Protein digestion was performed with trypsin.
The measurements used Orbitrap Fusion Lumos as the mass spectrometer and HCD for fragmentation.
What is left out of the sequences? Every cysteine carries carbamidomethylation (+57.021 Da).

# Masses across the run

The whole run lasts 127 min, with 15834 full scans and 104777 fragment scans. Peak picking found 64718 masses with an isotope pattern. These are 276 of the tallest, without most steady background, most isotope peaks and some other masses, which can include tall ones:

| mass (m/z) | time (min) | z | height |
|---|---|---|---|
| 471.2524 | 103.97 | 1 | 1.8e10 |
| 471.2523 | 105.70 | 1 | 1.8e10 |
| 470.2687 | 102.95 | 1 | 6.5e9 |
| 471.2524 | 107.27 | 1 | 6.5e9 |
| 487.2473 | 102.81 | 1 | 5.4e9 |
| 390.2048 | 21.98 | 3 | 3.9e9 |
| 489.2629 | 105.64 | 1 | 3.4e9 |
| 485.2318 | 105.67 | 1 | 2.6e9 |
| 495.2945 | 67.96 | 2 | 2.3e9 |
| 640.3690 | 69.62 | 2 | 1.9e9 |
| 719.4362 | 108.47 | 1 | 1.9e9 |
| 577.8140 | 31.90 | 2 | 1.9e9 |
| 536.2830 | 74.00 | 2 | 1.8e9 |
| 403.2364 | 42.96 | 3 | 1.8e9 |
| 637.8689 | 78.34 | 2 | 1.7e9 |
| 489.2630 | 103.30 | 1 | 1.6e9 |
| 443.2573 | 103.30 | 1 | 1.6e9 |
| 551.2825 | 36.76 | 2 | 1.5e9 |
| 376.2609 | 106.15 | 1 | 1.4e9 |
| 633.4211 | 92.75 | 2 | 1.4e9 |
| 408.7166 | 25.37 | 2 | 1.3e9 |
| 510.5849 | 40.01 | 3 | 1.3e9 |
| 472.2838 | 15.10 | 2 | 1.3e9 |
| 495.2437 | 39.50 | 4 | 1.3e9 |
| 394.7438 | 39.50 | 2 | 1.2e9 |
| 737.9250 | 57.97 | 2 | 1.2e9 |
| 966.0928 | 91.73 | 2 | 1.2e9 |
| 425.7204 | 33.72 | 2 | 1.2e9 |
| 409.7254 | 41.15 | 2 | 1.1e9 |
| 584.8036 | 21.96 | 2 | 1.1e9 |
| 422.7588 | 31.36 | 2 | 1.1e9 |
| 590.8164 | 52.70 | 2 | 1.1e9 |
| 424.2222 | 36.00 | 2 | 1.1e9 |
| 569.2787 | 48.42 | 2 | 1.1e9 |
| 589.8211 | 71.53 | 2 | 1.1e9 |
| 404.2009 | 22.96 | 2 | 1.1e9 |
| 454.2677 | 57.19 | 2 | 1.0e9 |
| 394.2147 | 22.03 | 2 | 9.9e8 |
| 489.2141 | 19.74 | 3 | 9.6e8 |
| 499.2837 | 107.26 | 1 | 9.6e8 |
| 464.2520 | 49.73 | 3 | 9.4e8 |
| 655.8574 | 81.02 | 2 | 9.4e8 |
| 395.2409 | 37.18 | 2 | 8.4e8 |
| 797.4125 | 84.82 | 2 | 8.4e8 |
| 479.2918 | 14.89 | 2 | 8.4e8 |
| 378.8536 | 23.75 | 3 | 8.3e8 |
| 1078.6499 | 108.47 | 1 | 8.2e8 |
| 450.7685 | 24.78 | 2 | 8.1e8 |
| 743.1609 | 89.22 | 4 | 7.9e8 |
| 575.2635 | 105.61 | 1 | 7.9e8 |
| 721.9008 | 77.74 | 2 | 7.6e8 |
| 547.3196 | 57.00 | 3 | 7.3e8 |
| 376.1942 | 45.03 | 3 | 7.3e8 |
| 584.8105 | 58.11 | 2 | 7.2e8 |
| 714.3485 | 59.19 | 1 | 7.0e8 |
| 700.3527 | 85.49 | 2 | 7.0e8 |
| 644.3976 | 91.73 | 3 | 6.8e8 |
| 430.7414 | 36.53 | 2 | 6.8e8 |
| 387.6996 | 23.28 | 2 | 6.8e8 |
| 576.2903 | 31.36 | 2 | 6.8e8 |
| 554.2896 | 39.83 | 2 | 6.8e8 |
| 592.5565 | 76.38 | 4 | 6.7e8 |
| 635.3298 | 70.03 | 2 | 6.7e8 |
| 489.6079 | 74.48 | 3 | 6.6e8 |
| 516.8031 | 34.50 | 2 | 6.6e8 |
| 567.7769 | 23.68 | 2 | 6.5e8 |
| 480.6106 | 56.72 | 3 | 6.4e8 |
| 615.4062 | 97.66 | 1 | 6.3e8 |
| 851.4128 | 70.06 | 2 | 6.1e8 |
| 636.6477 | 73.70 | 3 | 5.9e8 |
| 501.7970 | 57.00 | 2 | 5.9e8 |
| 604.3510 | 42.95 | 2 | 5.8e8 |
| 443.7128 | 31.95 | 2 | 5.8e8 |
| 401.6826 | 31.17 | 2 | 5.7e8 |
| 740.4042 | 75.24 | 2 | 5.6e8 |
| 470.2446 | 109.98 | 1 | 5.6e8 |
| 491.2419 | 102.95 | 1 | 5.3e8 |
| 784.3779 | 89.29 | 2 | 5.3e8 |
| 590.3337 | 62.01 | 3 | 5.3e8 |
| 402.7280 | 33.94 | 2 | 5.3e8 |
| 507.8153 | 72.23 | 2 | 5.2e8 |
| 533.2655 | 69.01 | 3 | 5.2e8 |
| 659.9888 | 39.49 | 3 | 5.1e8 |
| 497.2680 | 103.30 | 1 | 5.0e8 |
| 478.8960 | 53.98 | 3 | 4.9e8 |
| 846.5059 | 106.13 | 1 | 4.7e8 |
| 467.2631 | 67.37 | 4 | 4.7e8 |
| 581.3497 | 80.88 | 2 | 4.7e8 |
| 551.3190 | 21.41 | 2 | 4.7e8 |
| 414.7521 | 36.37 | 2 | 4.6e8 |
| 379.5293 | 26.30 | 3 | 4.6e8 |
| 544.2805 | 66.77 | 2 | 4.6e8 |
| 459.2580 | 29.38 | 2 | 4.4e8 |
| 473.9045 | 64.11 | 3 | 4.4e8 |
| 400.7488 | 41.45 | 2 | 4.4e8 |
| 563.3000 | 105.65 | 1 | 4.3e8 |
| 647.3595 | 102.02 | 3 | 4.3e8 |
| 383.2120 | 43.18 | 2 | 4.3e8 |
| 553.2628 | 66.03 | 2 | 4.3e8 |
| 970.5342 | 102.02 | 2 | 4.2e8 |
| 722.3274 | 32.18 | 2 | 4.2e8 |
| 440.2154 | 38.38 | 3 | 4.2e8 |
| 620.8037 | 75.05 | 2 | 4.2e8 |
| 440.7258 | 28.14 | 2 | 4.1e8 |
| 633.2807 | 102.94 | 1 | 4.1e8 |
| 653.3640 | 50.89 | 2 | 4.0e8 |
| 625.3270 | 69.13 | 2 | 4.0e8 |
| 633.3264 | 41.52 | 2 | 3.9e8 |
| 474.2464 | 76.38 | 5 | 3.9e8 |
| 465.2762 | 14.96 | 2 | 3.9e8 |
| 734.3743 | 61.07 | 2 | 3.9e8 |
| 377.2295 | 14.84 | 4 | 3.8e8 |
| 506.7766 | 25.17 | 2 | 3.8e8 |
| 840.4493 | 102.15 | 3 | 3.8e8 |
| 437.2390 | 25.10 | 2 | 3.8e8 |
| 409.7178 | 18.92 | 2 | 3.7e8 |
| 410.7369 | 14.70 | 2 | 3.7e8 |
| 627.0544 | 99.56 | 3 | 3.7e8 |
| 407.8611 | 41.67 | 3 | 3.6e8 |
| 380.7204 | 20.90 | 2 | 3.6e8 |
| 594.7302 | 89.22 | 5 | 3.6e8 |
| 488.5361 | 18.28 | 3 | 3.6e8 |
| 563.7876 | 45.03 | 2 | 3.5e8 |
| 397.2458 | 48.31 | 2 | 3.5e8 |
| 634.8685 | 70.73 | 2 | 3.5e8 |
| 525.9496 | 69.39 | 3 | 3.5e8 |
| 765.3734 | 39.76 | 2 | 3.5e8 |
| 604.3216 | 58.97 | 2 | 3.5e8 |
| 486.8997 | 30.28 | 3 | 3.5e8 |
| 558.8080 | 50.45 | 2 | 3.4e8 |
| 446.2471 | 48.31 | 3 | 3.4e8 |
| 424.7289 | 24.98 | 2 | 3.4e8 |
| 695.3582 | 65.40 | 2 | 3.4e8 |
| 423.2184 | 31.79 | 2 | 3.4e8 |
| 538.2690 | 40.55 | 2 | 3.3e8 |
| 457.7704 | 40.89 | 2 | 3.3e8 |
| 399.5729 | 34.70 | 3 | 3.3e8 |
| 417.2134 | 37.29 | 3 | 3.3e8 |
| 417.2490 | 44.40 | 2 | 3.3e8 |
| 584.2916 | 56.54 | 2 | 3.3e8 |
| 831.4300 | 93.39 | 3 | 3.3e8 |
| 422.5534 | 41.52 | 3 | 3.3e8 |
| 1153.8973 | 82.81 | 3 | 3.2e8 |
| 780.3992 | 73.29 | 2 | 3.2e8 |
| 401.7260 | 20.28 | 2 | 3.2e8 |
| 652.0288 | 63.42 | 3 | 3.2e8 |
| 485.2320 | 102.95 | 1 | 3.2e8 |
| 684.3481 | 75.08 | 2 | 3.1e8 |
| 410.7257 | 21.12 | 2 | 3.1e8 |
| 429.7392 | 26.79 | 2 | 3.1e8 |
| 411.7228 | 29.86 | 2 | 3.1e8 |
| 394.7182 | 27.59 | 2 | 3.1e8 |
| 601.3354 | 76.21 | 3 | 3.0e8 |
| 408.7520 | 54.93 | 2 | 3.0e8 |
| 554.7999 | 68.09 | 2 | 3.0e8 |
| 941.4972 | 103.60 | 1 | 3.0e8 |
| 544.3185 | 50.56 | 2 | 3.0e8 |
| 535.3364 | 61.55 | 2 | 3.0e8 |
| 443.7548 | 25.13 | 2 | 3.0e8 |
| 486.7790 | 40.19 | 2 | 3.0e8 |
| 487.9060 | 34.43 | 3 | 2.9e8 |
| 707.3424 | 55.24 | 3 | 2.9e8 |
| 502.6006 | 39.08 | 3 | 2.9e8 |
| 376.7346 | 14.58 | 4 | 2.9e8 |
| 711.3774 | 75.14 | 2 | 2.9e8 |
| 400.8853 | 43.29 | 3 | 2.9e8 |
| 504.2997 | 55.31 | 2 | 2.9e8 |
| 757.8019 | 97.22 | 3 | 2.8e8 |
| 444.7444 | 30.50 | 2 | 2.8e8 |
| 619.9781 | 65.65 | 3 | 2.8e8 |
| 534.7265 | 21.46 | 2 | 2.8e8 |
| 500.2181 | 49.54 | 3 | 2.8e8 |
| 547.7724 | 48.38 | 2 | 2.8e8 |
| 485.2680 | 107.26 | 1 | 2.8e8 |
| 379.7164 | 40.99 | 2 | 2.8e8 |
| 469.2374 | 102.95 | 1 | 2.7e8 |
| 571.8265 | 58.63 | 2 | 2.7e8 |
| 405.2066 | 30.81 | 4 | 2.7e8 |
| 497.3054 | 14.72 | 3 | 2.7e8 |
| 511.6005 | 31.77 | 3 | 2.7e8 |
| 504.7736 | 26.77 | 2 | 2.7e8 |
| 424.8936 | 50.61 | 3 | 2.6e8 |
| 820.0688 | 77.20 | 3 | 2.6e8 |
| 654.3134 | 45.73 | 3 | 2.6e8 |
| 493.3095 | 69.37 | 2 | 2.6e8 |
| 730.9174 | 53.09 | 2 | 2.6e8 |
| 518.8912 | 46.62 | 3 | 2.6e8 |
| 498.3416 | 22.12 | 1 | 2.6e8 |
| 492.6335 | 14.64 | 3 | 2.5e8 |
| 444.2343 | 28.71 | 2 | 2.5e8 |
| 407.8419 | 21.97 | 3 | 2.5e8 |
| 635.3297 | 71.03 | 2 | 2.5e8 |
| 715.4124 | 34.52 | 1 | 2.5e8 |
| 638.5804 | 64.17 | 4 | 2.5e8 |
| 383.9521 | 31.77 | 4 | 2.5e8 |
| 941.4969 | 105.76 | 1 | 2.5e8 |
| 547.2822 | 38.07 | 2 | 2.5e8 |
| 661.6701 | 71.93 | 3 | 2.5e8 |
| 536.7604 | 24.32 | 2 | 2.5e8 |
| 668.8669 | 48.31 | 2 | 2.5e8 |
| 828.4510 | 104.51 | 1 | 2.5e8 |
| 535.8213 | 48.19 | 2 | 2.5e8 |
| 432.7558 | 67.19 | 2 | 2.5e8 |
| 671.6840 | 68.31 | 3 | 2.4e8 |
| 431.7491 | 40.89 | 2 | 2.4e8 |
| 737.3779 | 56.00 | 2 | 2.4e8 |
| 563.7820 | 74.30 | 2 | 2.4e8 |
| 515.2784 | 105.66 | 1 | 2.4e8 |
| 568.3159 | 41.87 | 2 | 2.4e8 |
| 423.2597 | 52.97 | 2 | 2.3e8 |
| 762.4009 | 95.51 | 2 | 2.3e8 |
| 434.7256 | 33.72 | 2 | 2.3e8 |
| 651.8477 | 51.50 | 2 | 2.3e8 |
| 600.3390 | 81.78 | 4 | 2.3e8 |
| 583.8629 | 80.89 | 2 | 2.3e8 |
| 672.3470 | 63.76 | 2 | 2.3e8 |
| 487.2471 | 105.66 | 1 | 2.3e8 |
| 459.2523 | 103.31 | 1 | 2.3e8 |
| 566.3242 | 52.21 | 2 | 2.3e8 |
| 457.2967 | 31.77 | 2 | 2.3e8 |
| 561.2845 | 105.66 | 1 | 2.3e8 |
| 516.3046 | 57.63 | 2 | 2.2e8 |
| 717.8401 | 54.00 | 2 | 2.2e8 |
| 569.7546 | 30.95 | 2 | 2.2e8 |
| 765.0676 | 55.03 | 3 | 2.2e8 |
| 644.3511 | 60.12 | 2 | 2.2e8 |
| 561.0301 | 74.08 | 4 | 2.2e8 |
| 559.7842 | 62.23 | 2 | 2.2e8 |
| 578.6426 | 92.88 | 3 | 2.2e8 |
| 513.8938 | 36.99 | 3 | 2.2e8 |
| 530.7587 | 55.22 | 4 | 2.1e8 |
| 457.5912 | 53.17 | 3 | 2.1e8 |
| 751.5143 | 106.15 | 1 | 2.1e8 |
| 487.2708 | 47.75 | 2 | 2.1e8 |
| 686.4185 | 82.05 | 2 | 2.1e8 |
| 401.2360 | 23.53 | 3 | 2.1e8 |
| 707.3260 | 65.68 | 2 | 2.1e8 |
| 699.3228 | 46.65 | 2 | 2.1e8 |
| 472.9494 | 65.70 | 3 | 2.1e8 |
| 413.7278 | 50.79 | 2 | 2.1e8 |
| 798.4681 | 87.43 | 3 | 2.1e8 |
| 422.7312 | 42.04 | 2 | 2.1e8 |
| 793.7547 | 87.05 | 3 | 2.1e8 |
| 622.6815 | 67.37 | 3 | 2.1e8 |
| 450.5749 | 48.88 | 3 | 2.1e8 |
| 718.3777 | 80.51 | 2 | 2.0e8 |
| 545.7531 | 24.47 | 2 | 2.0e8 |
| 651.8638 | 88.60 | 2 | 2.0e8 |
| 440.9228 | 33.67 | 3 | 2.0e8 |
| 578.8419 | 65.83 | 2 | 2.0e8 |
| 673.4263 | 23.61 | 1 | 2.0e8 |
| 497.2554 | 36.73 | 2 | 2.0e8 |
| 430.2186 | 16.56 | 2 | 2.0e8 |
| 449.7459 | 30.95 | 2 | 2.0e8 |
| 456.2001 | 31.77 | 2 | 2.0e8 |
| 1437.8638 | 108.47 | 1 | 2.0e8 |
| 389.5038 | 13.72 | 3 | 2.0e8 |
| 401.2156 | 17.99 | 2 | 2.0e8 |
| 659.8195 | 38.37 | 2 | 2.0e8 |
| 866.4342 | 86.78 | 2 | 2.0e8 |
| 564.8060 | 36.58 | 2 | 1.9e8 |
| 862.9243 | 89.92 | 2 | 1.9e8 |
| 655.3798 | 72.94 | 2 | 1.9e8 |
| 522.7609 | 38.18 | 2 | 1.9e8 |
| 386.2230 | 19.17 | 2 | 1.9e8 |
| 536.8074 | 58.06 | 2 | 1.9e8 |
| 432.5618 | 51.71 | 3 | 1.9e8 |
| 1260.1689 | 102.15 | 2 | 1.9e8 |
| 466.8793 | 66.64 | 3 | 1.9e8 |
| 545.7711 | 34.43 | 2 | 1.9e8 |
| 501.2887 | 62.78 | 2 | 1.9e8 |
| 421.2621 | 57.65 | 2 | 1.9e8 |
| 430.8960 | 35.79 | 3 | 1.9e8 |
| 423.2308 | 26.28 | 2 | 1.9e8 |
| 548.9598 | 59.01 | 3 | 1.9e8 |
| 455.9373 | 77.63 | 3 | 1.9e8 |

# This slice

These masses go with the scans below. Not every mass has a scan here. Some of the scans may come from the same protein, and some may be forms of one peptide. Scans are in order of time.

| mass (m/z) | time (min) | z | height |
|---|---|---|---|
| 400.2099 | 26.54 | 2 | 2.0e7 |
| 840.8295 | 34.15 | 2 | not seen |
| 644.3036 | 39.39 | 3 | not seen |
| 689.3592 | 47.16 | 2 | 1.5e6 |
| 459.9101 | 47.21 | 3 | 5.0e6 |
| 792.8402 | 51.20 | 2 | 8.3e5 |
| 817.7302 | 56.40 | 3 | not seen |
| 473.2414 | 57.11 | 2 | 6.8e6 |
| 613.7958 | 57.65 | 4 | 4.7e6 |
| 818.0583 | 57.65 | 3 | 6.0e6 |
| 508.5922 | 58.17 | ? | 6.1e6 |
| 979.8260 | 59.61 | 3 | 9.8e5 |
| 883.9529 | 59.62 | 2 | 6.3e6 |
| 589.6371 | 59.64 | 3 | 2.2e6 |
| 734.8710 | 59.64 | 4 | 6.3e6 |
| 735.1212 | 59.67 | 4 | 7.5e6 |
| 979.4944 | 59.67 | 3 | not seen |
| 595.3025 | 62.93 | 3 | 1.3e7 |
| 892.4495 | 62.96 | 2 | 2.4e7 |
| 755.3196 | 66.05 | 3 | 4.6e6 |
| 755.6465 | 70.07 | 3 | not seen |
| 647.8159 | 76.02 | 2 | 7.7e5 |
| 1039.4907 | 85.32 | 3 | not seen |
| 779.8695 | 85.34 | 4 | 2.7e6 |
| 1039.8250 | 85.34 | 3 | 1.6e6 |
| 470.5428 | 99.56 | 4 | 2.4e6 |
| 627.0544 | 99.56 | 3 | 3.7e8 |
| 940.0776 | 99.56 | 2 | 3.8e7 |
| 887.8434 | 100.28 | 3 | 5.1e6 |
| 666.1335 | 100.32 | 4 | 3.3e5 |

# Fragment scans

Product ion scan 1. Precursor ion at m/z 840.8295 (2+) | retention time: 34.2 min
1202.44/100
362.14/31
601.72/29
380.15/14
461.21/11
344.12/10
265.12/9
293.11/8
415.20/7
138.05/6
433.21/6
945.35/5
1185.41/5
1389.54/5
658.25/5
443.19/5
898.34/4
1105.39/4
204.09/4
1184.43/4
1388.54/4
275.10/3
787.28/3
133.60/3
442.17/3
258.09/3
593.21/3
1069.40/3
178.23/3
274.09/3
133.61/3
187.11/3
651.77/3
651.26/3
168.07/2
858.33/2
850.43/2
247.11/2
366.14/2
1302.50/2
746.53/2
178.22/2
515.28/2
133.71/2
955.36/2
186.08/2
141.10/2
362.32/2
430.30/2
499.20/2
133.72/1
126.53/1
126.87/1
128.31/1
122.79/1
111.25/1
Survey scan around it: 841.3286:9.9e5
ID: EYSVPCSAESEHGND (firm)
Peak labels:
ion	m/z
y11	1202.44
b3-H2O	362.14
y11^2+	601.72
b3	380.15
b4-H2O	461.21
a2	265.12
b2	293.11
y9	945.35
y11-NH3	1185.41
y13 iso1	1389.54
y6	658.25
y10	1105.39
y11-H2O	1184.43
y13	1388.54
b2-H2O	275.10
y7	787.28
y4	442.17
int(PC)	258.09
y11-NH3^2+	593.21
int(SV)	187.11
y12^2+	651.26
y8	858.33

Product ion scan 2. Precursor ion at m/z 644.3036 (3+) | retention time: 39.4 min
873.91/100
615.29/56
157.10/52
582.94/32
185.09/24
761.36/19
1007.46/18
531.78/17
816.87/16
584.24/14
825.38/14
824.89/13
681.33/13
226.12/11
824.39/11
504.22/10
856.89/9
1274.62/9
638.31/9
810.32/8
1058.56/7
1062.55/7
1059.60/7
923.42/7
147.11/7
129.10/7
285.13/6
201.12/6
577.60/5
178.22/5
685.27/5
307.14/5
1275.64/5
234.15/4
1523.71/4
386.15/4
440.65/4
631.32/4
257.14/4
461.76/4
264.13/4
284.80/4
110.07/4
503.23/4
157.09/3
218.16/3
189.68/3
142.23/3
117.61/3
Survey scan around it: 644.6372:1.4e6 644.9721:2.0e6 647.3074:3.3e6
ID: SPPQCSPDGAFRPVQCK (firm)
Peak labels:
ion	m/z
y15^2+	873.91
y16^3+	615.29
a2	157.10
y15^3+	582.94
b2	185.09
y13^2+	761.36
y9^2+	531.78
y14-NH3^2+	816.87
y14^2+	825.38
y12^2+	681.33
int(PQ)	226.12
y11	1274.62
y9	1062.55
y1	147.11
y1-H2O	129.10
y2	307.14
int(PQC)	386.15
y5	631.32
b3-H2O	264.13

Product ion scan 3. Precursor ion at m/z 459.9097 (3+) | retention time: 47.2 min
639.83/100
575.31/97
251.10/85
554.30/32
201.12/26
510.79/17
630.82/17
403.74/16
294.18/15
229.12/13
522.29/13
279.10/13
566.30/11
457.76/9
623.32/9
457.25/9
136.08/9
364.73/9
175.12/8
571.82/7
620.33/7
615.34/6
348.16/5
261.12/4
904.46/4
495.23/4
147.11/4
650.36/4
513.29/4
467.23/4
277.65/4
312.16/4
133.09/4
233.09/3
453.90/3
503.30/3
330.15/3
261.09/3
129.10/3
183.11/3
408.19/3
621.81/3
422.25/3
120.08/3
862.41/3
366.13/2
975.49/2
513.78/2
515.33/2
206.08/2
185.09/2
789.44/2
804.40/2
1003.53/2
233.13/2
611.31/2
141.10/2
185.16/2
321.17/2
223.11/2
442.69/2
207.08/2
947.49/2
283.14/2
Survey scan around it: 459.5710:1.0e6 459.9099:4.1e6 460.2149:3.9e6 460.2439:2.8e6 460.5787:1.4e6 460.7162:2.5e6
ID: VEEVDRFSQLR (firm)
Peak labels:
ion	m/z
y10^2+	639.83
y9^2+	575.31
a2	201.12
y8^2+	510.79
y10-H2O^2+	630.82
y6^2+	403.74
b2	229.12
y9-H2O^2+	566.30
y1	175.12
y7-NH3	904.46
y5	650.36
y4	503.30
immonium F	120.08
y6-NH3	789.44
y8-NH3	1003.53

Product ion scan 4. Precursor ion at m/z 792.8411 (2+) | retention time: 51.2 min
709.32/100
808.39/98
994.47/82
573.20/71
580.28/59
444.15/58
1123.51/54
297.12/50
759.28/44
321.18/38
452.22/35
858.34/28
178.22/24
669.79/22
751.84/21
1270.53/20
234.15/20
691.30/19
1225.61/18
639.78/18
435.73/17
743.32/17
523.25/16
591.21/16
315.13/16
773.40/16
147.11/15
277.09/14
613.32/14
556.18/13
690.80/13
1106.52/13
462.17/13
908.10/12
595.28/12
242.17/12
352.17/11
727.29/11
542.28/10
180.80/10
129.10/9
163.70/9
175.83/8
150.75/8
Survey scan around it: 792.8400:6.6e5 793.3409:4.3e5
ID: EGQM[+15.9949]EWVEGAMSSK (firm)
Peak labels:
ion	m/z
y7	709.32
y8	808.39
y9	994.47
b5-H2O	573.20
y6	580.28
b4-H2O	444.15
y10	1123.51
b3-H2O	297.12
b6-H2O	759.28
y3	321.18
y4	452.22
b7-H2O	858.34
y11	1270.53
y2	234.15
y7-H2O	691.30
y5	523.25
b5	591.21
b3	315.13
y1	147.11
int(M[+15.9949]E)	277.09
y12-H2O^2+	690.80
b4	462.17
y1-H2O	129.10

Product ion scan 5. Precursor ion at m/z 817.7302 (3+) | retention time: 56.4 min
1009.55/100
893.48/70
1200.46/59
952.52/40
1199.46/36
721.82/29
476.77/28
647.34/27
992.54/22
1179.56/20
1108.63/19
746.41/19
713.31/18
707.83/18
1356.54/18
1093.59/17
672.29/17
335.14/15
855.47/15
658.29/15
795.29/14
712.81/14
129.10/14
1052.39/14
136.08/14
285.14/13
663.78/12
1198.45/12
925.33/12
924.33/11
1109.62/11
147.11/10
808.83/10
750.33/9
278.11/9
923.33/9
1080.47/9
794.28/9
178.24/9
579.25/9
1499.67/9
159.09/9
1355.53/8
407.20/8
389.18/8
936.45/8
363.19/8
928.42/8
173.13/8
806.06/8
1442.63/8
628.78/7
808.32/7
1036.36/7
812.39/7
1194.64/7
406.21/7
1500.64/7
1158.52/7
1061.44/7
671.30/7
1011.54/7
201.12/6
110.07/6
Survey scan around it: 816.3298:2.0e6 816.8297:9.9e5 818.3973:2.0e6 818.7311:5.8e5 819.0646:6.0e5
ID: HFEDGKDVNDWVGPPNNNGVIK (good)
Peak labels:
ion	m/z
y10	1009.55
y9	952.52
b12^2+	721.82
y9^2+	476.77
b12-NH3^2+	713.31
b11^2+	672.29
y8	855.47
b12-H2O^2+	712.81
y1-H2O	129.10
b2	285.14
b11-NH3^2+	663.78
y1	147.11
b13^2+	750.33
b10^2+	579.25
b13	1499.67
immonium W	159.09
b8	928.42
b12	1442.63
immonium H	110.07
Likely also present: LKENDENCGPTTTVFVGNISEK (3+), giving y3 363.19, y6 647.34, y7 746.41, y8 893.48, y9 992.54, y10 1093.59, y11 1194.64

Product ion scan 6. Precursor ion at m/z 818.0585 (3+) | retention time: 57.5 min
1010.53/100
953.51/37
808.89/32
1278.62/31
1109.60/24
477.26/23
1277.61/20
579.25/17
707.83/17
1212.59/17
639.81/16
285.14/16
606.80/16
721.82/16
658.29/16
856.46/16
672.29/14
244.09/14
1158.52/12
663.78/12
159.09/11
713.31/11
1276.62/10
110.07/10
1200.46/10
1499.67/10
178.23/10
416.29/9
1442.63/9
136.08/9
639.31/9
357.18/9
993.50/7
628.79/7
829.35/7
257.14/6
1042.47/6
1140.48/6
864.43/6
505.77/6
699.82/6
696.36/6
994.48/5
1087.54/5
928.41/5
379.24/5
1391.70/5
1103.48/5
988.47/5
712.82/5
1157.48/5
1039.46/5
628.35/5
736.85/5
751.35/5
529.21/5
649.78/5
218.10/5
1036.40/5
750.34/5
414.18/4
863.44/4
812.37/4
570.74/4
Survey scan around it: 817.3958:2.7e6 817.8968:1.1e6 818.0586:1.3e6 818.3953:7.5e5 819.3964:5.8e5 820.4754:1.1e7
Against scan 5, the neutral mass is about 0.98 Da heavier. Shared peaks include scan 5's b2, b8, b10^2+, b11^2+, b12, b12^2+, b13 and b13^2+. Shifted by that mass, divided by the ion's charge: that scan's y8 to 856.46, y9 to 953.51, y9^2+ to 477.26, y10 to 1010.53.
ID: HFEDGKDVNDWVGPPNNN[+0.9840]GVIK (fair); else HFEDGKDVNDWVGPPN[+0.9840]NNGVIK (speculative); else HFEDGKDVNDWVGPPNN[+0.9840]NGVIK (speculative)
Peak labels (best match):
ion	m/z
y10	1010.53
y9	953.51
y11	1109.60
y9^2+	477.26
b10^2+	579.25
b2	285.14
b12^2+	721.82
y8	856.46
b11^2+	672.29
b11-NH3^2+	663.78
immonium W	159.09
b12-NH3^2+	713.31
immonium H	110.07
b13	1499.67
y4	416.29
b12	1442.63
y10-NH3	993.50
b7	829.35
a2	257.14
b9	1042.47
y10^2+	505.77
b8	928.41
b12-H2O^2+	712.82
b10	1157.48
b4	529.21
b13^2+	750.34
b3	414.18
p-NH3^3+	812.37
b10-NH3^2+	570.74

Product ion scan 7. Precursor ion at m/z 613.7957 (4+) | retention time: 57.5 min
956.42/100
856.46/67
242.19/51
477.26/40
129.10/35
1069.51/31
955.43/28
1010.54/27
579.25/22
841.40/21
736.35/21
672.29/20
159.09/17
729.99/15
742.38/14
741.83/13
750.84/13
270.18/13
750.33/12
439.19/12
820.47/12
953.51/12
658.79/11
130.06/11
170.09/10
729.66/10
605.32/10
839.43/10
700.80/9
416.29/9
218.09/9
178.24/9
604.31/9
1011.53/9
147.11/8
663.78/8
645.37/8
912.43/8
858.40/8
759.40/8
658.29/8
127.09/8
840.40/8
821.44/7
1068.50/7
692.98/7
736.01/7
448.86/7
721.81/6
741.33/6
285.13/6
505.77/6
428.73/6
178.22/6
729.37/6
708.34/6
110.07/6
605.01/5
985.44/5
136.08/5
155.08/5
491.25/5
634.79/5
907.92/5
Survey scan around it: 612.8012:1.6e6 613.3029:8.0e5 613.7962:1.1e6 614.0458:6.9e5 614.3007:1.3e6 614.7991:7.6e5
Relative to scan 5, the neutral mass is about 0.98 Da heavier. The peaks in common include that scan's b2, b10^2+, b11^2+, b12^2+, b13^2+ and y1. Shifted by that mass, divided by the ion's charge: scan 5's y8 to 856.46, y9 to 953.51, y9^2+ to 477.26, y10 to 1010.54.
ID: HFEDGKDVNDWVGPPNNN[+0.9840]GVIK (fair); else HFEDGKDVNDWVGPPNN[+0.9840]NGVIK (speculative)
Peak labels (best match):
ion	m/z
y8	856.46
y2-H2O	242.19
y9^2+	477.26
y1-H2O	129.10
y10	1010.54
b10^2+	579.25
b11^2+	672.29
immonium W	159.09
y7-NH3	742.38
b13^2+ iso1	750.84
int(GVI)	270.18
b13^2+	750.33
y9	953.51
y8-NH3	839.43
y4	416.29
y1	147.11
b11-NH3^2+	663.78
y6	645.37
y7	759.40
b12^2+	721.81
b13-H2O^2+	741.33
b2	285.13
y10^2+	505.77
y8^2+	428.73
immonium H	110.07

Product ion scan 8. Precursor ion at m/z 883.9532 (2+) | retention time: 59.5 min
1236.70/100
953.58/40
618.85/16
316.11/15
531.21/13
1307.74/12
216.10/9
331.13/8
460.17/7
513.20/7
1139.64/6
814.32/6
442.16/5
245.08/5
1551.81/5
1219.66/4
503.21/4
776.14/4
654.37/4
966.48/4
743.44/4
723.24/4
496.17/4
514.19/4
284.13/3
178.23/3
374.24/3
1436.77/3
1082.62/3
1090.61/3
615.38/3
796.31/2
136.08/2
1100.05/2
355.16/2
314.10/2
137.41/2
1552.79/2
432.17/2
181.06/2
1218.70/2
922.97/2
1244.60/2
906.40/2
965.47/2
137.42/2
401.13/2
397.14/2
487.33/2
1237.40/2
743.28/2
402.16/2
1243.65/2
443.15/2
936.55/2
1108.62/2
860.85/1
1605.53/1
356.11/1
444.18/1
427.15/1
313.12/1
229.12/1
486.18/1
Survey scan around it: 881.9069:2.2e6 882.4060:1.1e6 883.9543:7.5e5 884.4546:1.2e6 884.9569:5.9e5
ID: SQDEAPGEPIQQLNLK (firm)
Peak labels:
ion	m/z
y11	1236.70
y8	953.58
y11^2+	618.85
int(DEA)	316.11
b5	531.21
y12	1307.74
b2	216.10
b3	331.13
b4	460.17
b5-H2O	513.20
y10	1139.64
b8	814.32
b4-H2O	442.16
int(DE)	245.08
y14	1551.81
y11-NH3	1219.66
a5	503.21
y12^2+	654.37
y6	743.44
int(PGE)	284.13
y3	374.24
y13	1436.77
y9	1082.62
y5	615.38
b8-H2O	796.31
int(EAPG)	355.16
b3-NH3	314.10
a4	432.17
y4	487.33
y8-NH3	936.55
int(QDEA)	444.18
b3-H2O	313.12

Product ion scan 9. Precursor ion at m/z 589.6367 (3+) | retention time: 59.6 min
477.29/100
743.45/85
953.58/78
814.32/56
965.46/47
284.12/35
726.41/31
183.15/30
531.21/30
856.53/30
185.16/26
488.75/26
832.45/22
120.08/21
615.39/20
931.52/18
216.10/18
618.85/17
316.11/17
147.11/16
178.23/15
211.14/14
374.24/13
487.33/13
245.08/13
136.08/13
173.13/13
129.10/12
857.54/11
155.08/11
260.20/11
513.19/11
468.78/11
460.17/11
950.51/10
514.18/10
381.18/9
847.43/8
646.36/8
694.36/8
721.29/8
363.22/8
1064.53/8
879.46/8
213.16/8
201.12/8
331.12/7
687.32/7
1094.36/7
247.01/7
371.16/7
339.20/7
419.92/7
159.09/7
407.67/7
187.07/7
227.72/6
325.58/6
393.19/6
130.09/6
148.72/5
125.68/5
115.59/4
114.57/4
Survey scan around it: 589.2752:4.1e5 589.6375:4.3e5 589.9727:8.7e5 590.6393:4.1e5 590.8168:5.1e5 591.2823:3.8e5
Same neutral mass as scan 8, in a different charge state and at about the same time. Recurring here: that scan's b5, b8, y3, y4, y5, y6, y8 and y11^2+.
ID: SQDEAPGEPIQQLNLK (firm)
Peak labels:
ion	m/z
y8^2+	477.29
y6	743.45
y8	953.58
b8	814.32
int(PGE)	284.12
y6-NH3	726.41
int(PI-CO)	183.15
b5	531.21
y7	856.53
y5	615.39
b2	216.10
y11^2+	618.85
int(DEA)	316.11
y1	147.11
int(PI)	211.14
y3	374.24
y4	487.33
int(DE)	245.08
y1-H2O	129.10
int(PG)	155.08
y2	260.20
b5-H2O	513.19
y8-NH3^2+	468.78
b4	460.17
b5-NH3	514.18
int(PGEP)	381.18
b3	331.12
int(PIQ)	339.20
int(GE)	187.07
y1-NH3	130.09

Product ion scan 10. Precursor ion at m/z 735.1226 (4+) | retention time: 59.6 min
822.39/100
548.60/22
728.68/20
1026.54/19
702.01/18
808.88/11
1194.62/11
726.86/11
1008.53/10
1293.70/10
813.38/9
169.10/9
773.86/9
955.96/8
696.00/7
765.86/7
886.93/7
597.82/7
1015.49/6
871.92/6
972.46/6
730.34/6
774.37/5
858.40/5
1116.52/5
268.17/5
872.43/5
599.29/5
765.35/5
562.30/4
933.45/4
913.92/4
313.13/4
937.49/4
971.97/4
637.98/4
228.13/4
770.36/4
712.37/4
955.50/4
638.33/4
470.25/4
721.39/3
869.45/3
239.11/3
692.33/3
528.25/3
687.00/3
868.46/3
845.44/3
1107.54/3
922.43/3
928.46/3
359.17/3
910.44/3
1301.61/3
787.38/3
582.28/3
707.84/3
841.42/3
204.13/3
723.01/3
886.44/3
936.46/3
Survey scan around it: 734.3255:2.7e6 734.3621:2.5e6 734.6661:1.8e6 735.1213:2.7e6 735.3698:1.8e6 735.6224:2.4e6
ID: LQSVHGVFSAPAVPSGTGQTSSELEAHSR picked at isotope +1 (firm)
Peak labels:
ion	m/z
y16^2+	822.39
y16^3+	548.60
b10	1026.54
b12	1194.62
b10-H2O	1008.53
b13	1293.70
y16-H2O^2+	813.38
int(AP)	169.10
y15^2+	773.86
y19^2+	955.96
b12^2+	597.82
y9	1015.49
y17^2+	871.92
y14^2+	730.34
y10	1116.52
int(PAV)	268.17
y5	599.29
y15-NH3^2+	765.35
b11^2+	562.30
b9-H2O	937.49
y6	712.37
b9	955.50
y4	470.25
b7	721.39
b8 iso1	869.45
b8	868.46
y8	928.46
y8-H2O	910.44
y12	1301.61
y7	841.42

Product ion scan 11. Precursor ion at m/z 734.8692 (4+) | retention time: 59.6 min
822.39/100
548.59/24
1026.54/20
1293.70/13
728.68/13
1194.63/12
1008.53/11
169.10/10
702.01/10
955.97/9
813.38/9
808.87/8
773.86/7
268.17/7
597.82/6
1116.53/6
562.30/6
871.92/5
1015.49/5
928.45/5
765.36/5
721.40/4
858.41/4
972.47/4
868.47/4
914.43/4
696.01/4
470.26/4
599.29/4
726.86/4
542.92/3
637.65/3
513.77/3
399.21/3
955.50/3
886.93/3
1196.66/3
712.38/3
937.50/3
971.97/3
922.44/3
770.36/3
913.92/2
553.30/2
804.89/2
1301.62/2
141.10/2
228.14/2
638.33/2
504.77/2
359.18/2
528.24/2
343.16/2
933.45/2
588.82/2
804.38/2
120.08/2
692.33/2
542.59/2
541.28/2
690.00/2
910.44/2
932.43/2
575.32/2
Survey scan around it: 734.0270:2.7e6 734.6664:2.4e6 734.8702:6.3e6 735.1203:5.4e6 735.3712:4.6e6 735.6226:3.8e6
ID: LQSVHGVFSAPAVPSGTGQTSSELEAHSR (firm)
Peak labels:
ion	m/z
y16^2+	822.39
y16^3+	548.59
b10	1026.54
b13	1293.70
b12	1194.63
b10-H2O	1008.53
int(AP)	169.10
y19^2+	955.97
y16-H2O^2+	813.38
y15^2+	773.86
int(PAV)	268.17
b12^2+	597.82
y10	1116.53
b11^2+	562.30
y17^2+	871.92
y9	1015.49
y8	928.45
b7	721.40
b8	868.47
y5	599.29
y19^3+	637.65
b10^2+	513.77
y3	399.21
b9	955.50
y6	712.38
b9-H2O	937.50
b11-H2O^2+	553.30
y12	1301.62
int(AP-CO)	141.10
b10-H2O^2+	504.77
int(PSGTGQ)	528.24
int(PSGT)	343.16
b12-H2O^2+	588.82
immonium F	120.08
y8-H2O	910.44

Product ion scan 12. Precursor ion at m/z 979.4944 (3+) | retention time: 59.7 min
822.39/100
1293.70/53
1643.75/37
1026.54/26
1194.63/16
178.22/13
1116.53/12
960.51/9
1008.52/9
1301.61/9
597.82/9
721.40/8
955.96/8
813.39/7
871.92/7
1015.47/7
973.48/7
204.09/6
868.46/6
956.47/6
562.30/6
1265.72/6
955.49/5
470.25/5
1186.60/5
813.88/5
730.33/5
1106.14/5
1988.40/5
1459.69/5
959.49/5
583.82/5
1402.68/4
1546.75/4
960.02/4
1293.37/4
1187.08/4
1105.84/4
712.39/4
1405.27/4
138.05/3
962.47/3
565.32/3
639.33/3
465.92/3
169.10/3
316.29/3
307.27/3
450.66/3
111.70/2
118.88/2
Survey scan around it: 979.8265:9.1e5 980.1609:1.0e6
Same neutral mass as scan 11, in a different charge state and at about the same time. Shared peaks include scan 11's b13, y6, y9, y10, y12, y16^2+, y17^2+ and y19^2+.
ID: LQSVHGVFSAPAVPSGTGQTSSELEAHSR (firm)
Peak labels:
ion	m/z
y16^2+	822.39
b13	1293.70
y16	1643.75
b10	1026.54
b12	1194.63
y10	1116.53
b10-H2O	1008.52
y12	1301.61
b12^2+	597.82
b7	721.40
y19^2+	955.96
y16-H2O^2+	813.39
y17^2+	871.92
y9	1015.47
p-H2O^3+	973.48
b8	868.46
b11^2+	562.30
b9	955.49
y4	470.25
y24^2+	1186.60
y16-NH3^2+	813.88
y14^2+	730.33
y14	1459.69
y13	1402.68
y6	712.39
b5	565.32
int(AP)	169.10

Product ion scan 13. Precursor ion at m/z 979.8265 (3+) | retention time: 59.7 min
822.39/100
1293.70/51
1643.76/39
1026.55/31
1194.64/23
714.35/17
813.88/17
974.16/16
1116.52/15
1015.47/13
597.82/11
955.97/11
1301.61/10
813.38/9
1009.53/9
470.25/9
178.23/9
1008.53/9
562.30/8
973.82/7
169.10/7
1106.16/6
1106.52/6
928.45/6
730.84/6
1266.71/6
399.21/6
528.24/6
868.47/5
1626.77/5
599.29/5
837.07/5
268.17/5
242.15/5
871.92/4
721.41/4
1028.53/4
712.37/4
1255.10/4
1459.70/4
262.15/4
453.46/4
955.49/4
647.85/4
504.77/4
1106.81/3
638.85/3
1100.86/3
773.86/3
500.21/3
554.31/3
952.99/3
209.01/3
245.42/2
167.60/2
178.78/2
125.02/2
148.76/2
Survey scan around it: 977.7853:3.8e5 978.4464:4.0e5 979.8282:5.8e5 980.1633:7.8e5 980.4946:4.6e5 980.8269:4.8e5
ID: LQSVHGVFSAPAVPSGTGQTSSELEAHSR picked at isotope +1 (firm)
Peak labels:
ion	m/z
y16^2+	822.39
b13	1293.70
y16	1643.76
b10	1026.55
b12	1194.64
y16-NH3^2+	813.88
p-NH3^3+ iso1	974.16
y10	1116.52
y9	1015.47
b12^2+	597.82
y19^2+	955.97
y12	1301.61
y16-H2O^2+	813.38
b10-H2O iso1	1009.53
y4	470.25
b10-H2O	1008.53
b11^2+	562.30
p-NH3^3+	973.82
int(AP)	169.10
y8	928.45
y3	399.21
int(PSGTGQ)	528.24
b8	868.47
y16-NH3	1626.77
y5	599.29
int(PAV)	268.17
b2	242.15
y17^2+	871.92
b7	721.41
y6	712.37
y25^2+	1255.10
y14	1459.70
y2	262.15
b9	955.49
b10-H2O^2+	504.77
y15^2+	773.86
b20-NH3^2+	952.99

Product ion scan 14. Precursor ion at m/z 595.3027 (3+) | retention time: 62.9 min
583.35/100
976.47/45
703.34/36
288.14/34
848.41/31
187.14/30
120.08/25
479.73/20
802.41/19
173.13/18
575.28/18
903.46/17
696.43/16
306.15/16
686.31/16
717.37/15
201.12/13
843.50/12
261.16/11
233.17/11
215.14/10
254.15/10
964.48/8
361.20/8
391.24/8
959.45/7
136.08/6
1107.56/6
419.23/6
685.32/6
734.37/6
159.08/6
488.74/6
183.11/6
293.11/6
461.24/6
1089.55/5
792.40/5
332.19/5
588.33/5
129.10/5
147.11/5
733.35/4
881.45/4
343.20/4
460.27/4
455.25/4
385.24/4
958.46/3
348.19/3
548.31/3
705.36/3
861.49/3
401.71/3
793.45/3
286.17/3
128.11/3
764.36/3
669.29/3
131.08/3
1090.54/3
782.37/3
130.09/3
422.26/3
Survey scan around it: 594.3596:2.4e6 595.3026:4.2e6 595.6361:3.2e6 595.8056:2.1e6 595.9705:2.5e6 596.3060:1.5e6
ID: VTALYEGFTVQNEANK (firm)
Peak labels:
ion	m/z
y6	703.34
int(GFT-H2O)	288.14
immonium F	120.08
y7	802.41
a2	173.13
y5	575.28
y8	903.46
int(GFT)	306.15
y6-NH3	686.31
b2	201.12
y2	261.16
b3-H2O	254.15
b9-H2O	964.48
immonium Y	136.08
y10	1107.56
y6-H2O	685.32
b7	734.37
b2-H2O	183.11
y4	461.24
y10-H2O	1089.55
y14^2+	792.40
y3	332.19
y1-H2O	129.10
y1	147.11
b8	881.45
b4	385.24
int(ALY)	348.19
b5	548.31
y7^2+	401.71
int(TAL)	286.17
y2^2+	131.08
y10-NH3	1090.54
y1-NH3	130.09

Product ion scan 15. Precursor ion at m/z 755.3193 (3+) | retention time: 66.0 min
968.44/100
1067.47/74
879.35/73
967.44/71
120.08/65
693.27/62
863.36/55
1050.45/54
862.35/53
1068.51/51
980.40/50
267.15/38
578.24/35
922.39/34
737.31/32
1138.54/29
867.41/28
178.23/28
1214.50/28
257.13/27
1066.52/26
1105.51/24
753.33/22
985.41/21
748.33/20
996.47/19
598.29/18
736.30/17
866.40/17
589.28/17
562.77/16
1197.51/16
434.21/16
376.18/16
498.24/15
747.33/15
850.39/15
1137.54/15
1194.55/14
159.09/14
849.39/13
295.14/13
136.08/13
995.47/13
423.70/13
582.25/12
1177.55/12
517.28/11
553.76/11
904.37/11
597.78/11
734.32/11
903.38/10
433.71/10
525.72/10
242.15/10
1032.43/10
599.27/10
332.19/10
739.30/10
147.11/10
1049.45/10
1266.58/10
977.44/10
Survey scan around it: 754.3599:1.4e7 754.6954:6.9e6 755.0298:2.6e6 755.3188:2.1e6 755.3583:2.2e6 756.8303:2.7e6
ID: FFTSHNGMQFSTWDSDNDK (firm)
Peak labels:
ion	m/z
y7	879.35
immonium F	120.08
y6	693.27
b9	1050.45
y8	980.40
a2	267.15
y5	578.24
b8	922.39
y12^2+	737.31
y10	1214.50
y17^2+	985.41
b10	1197.51
y3	376.18
immonium W	159.09
b2	295.14
b8-H2O	904.37
b6	734.32
b9^2+	525.72
b9-H2O	1032.43
y1	147.11

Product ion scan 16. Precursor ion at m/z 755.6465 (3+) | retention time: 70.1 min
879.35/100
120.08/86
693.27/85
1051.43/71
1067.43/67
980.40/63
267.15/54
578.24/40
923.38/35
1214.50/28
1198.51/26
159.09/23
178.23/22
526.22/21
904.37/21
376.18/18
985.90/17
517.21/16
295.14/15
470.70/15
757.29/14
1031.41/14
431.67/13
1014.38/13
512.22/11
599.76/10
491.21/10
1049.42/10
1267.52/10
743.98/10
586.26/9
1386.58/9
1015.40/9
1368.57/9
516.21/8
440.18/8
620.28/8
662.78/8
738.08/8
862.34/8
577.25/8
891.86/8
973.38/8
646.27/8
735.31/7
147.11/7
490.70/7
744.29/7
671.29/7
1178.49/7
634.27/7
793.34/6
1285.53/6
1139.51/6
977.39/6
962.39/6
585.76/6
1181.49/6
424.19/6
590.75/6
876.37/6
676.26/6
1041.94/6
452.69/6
Compared with scan 15, this peptide measures about 0.98 Da heavier. The peaks in common include scan 15's b2, y1, y3, y5, y6, y7, y8 and y10. Shifted by that mass, divided by the ion's charge: that scan's b6 to 735.31, b8 to 923.38, b9 to 1051.43, b9^2+ to 526.22, b10 to 1198.51.
ID: FFTSHN[+0.9840]GMQFSTWDSDNDK (firm)
Peak labels:
ion	m/z
y7	879.35
immonium F	120.08
y6	693.27
b9	1051.43
y9	1067.43
y8	980.40
a2	267.15
y5	578.24
b8	923.38
y10	1214.50
b10	1198.51
immonium W	159.09
b9^2+	526.22
y3	376.18
y17^2+	985.90
b9-H2O^2+	517.21
b2	295.14
y13-NH3^2+	757.29
y7-NH3^2+	431.67
b10^2+	599.76
y4	491.21
y9-H2O	1049.42
b11-H2O	1267.52
b12	1386.58
b12-H2O	1368.57
y7^2+	440.18
b5	620.28
y11-H2O^2+	662.78
y15^2+	891.86
b6	735.31
y1	147.11
y8^2+	490.70
b11-H2O^2+	634.27
b11	1285.53
y17-NH3^2+	977.39
y8-H2O	962.39
b10-H2O^2+	590.75

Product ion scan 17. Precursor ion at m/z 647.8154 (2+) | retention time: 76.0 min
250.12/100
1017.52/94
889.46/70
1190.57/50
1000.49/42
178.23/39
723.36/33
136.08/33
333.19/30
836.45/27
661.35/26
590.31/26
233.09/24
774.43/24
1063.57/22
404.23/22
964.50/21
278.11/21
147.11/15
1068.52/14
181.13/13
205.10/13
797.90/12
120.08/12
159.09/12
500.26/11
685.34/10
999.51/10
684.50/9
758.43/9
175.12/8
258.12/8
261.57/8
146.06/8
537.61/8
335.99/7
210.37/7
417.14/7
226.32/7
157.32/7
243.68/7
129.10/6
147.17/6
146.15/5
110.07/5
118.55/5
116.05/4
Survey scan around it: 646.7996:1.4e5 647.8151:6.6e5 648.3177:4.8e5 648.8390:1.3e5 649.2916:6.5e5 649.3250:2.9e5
ID: NYQDLAWAWK (firm)
Peak labels:
ion	m/z
a2	250.12
y8	1017.52
y7	889.46
y8-NH3	1000.49
immonium Y	136.08
y2	333.19
y5	661.35
y4	590.31
y6	774.43
y3	404.23
b2	278.11
y1	147.11
immonium W	159.09
y8-H2O^2+	500.26
y8-H2O	999.51
int(AW)	258.12
y1-H2O	129.10

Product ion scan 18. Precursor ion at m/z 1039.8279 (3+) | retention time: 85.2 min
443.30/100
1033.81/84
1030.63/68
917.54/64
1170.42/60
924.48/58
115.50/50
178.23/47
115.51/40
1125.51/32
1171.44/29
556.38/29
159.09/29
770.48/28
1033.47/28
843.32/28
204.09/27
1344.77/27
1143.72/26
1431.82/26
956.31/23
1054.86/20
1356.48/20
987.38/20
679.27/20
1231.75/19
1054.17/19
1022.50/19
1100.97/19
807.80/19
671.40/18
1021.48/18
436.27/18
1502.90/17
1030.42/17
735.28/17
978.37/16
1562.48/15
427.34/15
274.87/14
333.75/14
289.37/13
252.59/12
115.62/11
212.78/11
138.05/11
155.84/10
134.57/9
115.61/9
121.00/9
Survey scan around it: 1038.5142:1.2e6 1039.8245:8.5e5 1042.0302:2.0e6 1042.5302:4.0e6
ID: ENCHCGESPVWEEASNSLLFVDIPAKK picked at isotope +1 (good)
Peak labels:
ion	m/z
y4	443.30
p-NH3^3+	1033.81
y9	1030.63
y8	917.54
b10	1170.42
y5	556.38
immonium W	159.09
y7	770.48
p-H2O^3+	1033.47
b14^2+	843.32
y12	1344.77
y10	1143.72
y13	1431.82
b8-H2O	956.31
b17^2+	987.38
b13^2+	807.80
y6	671.40
b17-H2O^2+	978.37

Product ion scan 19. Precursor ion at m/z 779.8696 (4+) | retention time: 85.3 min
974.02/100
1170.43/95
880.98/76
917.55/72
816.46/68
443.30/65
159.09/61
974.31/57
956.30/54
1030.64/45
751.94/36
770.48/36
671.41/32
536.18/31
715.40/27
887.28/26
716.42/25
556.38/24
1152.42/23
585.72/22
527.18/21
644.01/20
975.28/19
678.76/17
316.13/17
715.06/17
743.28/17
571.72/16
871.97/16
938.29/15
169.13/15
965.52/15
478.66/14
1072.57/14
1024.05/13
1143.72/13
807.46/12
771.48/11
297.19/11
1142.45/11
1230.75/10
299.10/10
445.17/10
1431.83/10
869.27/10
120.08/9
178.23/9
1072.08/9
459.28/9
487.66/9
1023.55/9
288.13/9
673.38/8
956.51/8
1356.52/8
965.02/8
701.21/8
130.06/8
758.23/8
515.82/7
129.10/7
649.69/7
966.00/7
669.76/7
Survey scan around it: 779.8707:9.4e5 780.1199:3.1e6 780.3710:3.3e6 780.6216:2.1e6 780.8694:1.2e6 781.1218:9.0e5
ID: ENCHCGESPVWEEASNSLLFVDIPAKK (firm)
Peak labels:
ion	m/z
y17^2+	974.02
b10	1170.43
y16^2+	880.98
y8	917.55
y15^2+	816.46
y4	443.30
immonium W	159.09
b8	974.31
b8-H2O	956.30
y9	1030.64
y14^2+	751.94
y7	770.48
y6	671.41
b9^2+	536.18
y19^3+ iso1	715.40
b7	887.28
y13^2+	716.42
y5	556.38
b10-H2O	1152.42
b10^2+	585.72
b9-H2O^2+	527.18
b11^2+	678.76
int(WE)	316.13
y19^3+	715.06
b12^2+	743.28
y16-H2O^2+	871.97
y17-NH3^2+	965.52
b8-H2O^2+	478.66
y19^2+ iso1	1072.57
y18^2+ iso1	1024.05
y10	1143.72
y15-H2O^2+	807.46
int(PAK)	297.19
y11	1230.75
int(WEE)	445.17
y13	1431.83
b7-H2O	869.27
immonium F	120.08
y19^2+	1072.08
y8^2+	459.28
b8^2+	487.66
y18^2+	1023.55
int(WE-CO)	288.13
b11	1356.52
y17-H2O^2+	965.02
b5	701.21
b6	758.23
y9^2+	515.82
y1-H2O	129.10
y17^3+	649.69
b11-H2O^2+	669.76

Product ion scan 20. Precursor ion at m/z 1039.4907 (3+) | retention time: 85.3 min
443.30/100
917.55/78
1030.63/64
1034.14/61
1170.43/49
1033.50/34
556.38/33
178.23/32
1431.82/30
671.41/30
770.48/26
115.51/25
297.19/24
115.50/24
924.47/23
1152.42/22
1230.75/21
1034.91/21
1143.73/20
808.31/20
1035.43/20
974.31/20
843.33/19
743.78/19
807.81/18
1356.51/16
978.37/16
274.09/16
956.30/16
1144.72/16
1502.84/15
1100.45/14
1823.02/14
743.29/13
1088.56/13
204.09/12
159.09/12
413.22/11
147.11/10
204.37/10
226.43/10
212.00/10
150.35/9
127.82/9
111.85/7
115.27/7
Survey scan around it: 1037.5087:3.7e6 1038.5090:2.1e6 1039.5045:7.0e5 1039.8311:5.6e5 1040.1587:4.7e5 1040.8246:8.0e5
Same neutral mass as scan 19, in a different charge state and at about the same time. Recurring here: scan 19's y5, y6, y7, y8, y9, y10, y11 and y13.
ID: ENCHCGESPVWEEASNSLLFVDIPAKK (firm)
Peak labels:
ion	m/z
y4	443.30
y8	917.55
y9	1030.63
b10	1170.43
p-H2O^3+	1033.50
y5	556.38
y13	1431.82
y6	671.41
y7	770.48
int(PAK)	297.19
b10-H2O	1152.42
y11	1230.75
b18-H2O^2+	1034.91
y10	1143.73
b13^2+ iso1	808.31
b8	974.31
b14^2+	843.33
b13^2+	807.81
b11	1356.51
b17-H2O^2+	978.37
b8-H2O	956.30
y14	1502.84
b19^2+	1100.45
b12^2+	743.29
immonium W	159.09
y1	147.11

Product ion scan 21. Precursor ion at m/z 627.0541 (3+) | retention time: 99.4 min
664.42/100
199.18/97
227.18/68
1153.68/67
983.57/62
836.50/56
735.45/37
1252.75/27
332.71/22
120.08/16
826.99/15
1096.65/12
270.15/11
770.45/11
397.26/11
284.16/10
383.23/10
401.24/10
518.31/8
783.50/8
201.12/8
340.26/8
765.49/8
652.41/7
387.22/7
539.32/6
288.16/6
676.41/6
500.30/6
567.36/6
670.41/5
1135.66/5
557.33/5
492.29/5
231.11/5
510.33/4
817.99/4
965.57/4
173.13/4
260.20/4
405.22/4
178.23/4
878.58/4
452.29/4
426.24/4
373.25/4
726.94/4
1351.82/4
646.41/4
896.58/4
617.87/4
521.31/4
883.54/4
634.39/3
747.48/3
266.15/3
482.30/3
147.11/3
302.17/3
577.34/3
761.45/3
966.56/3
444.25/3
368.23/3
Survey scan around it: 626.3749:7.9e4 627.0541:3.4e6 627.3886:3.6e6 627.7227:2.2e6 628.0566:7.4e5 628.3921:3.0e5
ID: LLLSTVVGLFTAPGLHLK (firm)
Peak labels:
ion	m/z
y6	664.42
a2	199.18
b2	227.18
y11	1153.68
y9	983.57
y8	836.50
y7	735.45
y12	1252.75
y6^2+	332.71
immonium F	120.08
y16^2+	826.99
y10	1096.65
int(TAP)	270.15
y15^2+	770.45
y3	397.26
int(LST-H2O)	284.16
int(LSTV)	401.24
int(PGLHL)	518.31
b8	783.50
int(LS)	201.12
b3	340.26
b8-H2O	765.49
int(STVV)	387.22
int(STV)	288.16
y13^2+	676.41
y5	567.36
y11-H2O	1135.66
y9^2+	492.29
y16-H2O^2+	817.99
int(LS-CO)	173.13
y2	260.20
int(PGLH)	405.22
b9-H2O	878.58
y14^2+	726.94
y13	1351.82
b9	896.58
y12-H2O^2+	617.87
y17^2+	883.54
y1	147.11
int(LST)	302.17
y11^2+	577.34
y15-H2O^2+	761.45
y7^2+	368.23

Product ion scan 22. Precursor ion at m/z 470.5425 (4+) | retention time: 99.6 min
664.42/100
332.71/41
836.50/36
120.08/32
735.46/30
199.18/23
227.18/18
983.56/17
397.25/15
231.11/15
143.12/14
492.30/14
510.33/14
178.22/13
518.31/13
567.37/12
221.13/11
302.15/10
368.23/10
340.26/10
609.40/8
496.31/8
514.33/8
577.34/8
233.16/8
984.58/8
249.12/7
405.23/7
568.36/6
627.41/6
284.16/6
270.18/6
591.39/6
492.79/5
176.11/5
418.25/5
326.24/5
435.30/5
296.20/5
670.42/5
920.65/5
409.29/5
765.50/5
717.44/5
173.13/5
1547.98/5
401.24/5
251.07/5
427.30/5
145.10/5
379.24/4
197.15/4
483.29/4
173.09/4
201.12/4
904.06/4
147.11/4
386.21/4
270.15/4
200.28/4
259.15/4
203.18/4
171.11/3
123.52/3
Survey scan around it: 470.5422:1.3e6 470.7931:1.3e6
Same neutral mass as scan 21, in a different charge state and at about the same time. Shared peaks include scan 21's y5, y6, y6^2+, y7, y7^2+, y8, y9 and y11^2+.
ID: LLLSTVVGLFTAPGLHLK (firm)
Peak labels:
ion	m/z
y6	664.42
y6^2+	332.71
y8	836.50
immonium F	120.08
y7	735.46
a2	199.18
b2	227.18
y9	983.56
y3	397.25
int(FT-H2O)	231.11
int(GL-CO)	143.12
y4	510.33
int(PGLHL)	518.31
y5	567.37
int(FT-CO)	221.13
y7^2+	368.23
b3	340.26
b6-H2O	609.40
y11^2+	577.34
int(FT)	249.12
int(PGLH)	405.23
b6	627.41
int(VGL)	270.18
y12^3+	418.25
b4-H2O	409.29
b8-H2O	765.50
int(LS-CO)	173.13
int(LSTV)	401.24
b4	427.30
int(TA-CO)	145.10
y9-H2O^2+	483.29
int(TA)	173.09
int(LS)	201.12
y1	147.11
int(TAP)	270.15
int(GL)	171.11

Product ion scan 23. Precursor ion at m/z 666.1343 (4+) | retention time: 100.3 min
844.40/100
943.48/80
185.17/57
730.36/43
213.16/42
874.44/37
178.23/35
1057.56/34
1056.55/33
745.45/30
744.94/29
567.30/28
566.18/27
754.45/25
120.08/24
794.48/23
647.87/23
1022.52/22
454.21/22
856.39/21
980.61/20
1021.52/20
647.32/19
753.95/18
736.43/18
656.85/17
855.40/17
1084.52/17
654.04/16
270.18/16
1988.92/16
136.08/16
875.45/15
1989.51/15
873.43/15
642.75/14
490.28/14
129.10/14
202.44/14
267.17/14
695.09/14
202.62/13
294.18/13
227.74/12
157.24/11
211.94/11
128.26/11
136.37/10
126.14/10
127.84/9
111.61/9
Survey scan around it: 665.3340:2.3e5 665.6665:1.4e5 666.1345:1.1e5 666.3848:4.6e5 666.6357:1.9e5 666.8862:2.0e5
ID: IVGLIQDLKPNTITVLVNYLCFK (firm)
Peak labels:
ion	m/z
y6	844.40
y7	943.48
a2	185.17
y5	730.36
b2	213.16
y8 iso1	1057.56
y8	1056.55
b14-NH3^2+	745.45
b14-H2O^2+	744.94
y4	567.30
b14^2+ iso1	754.45
immonium F	120.08
b15-H2O^2+	794.48
y3	454.21
b9	980.61
b14^2+	753.95
b3	270.18
immonium Y	136.08
y1-H2O	129.10
y2	294.18

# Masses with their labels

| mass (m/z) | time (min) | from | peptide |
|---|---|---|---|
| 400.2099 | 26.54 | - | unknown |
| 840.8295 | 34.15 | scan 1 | EYSVPCSAESEHGND |
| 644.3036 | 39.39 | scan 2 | SPPQCSPDGAFRPVQCK |
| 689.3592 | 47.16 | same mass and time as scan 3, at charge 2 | VEEVDRFSQLR |
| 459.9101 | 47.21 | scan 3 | VEEVDRFSQLR |
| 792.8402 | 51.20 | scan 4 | EGQM[+15.9949]EWVEGAMSSK |
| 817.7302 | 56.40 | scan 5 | HFEDGKDVNDWVGPPNNNGVIK |
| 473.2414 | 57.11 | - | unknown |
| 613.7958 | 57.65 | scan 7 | HFEDGKDVNDWVGPPNNN[+0.9840]GVIK (site uncertain) |
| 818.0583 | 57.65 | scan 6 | HFEDGKDVNDWVGPPNNN[+0.9840]GVIK (site uncertain) |
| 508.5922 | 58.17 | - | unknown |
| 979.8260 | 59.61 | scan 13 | LQSVHGVFSAPAVPSGTGQTSSELEAHSR picked at isotope +1 |
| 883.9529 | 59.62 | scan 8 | SQDEAPGEPIQQLNLK |
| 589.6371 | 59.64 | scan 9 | SQDEAPGEPIQQLNLK |
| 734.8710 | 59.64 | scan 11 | LQSVHGVFSAPAVPSGTGQTSSELEAHSR |
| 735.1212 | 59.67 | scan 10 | LQSVHGVFSAPAVPSGTGQTSSELEAHSR picked at isotope +1 |
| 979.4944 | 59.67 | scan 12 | LQSVHGVFSAPAVPSGTGQTSSELEAHSR |
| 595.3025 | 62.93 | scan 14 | VTALYEGFTVQNEANK |
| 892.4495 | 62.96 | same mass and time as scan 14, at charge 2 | VTALYEGFTVQNEANK |
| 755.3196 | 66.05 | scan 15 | FFTSHNGMQFSTWDSDNDK |
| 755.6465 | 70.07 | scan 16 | FFTSHN[+0.9840]GMQFSTWDSDNDK |
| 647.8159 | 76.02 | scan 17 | NYQDLAWAWK |
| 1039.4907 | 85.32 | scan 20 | ENCHCGESPVWEEASNSLLFVDIPAKK |
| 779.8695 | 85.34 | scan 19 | ENCHCGESPVWEEASNSLLFVDIPAKK |
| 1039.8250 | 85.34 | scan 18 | ENCHCGESPVWEEASNSLLFVDIPAKK picked at isotope +1 |
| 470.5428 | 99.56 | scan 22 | LLLSTVVGLFTAPGLHLK |
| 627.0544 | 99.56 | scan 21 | LLLSTVVGLFTAPGLHLK |
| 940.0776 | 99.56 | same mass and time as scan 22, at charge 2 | LLLSTVVGLFTAPGLHLK |
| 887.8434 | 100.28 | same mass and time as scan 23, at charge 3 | IVGLIQDLKPNTITVLVNYLCFK |
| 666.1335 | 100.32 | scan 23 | IVGLIQDLKPNTITVLVNYLCFK |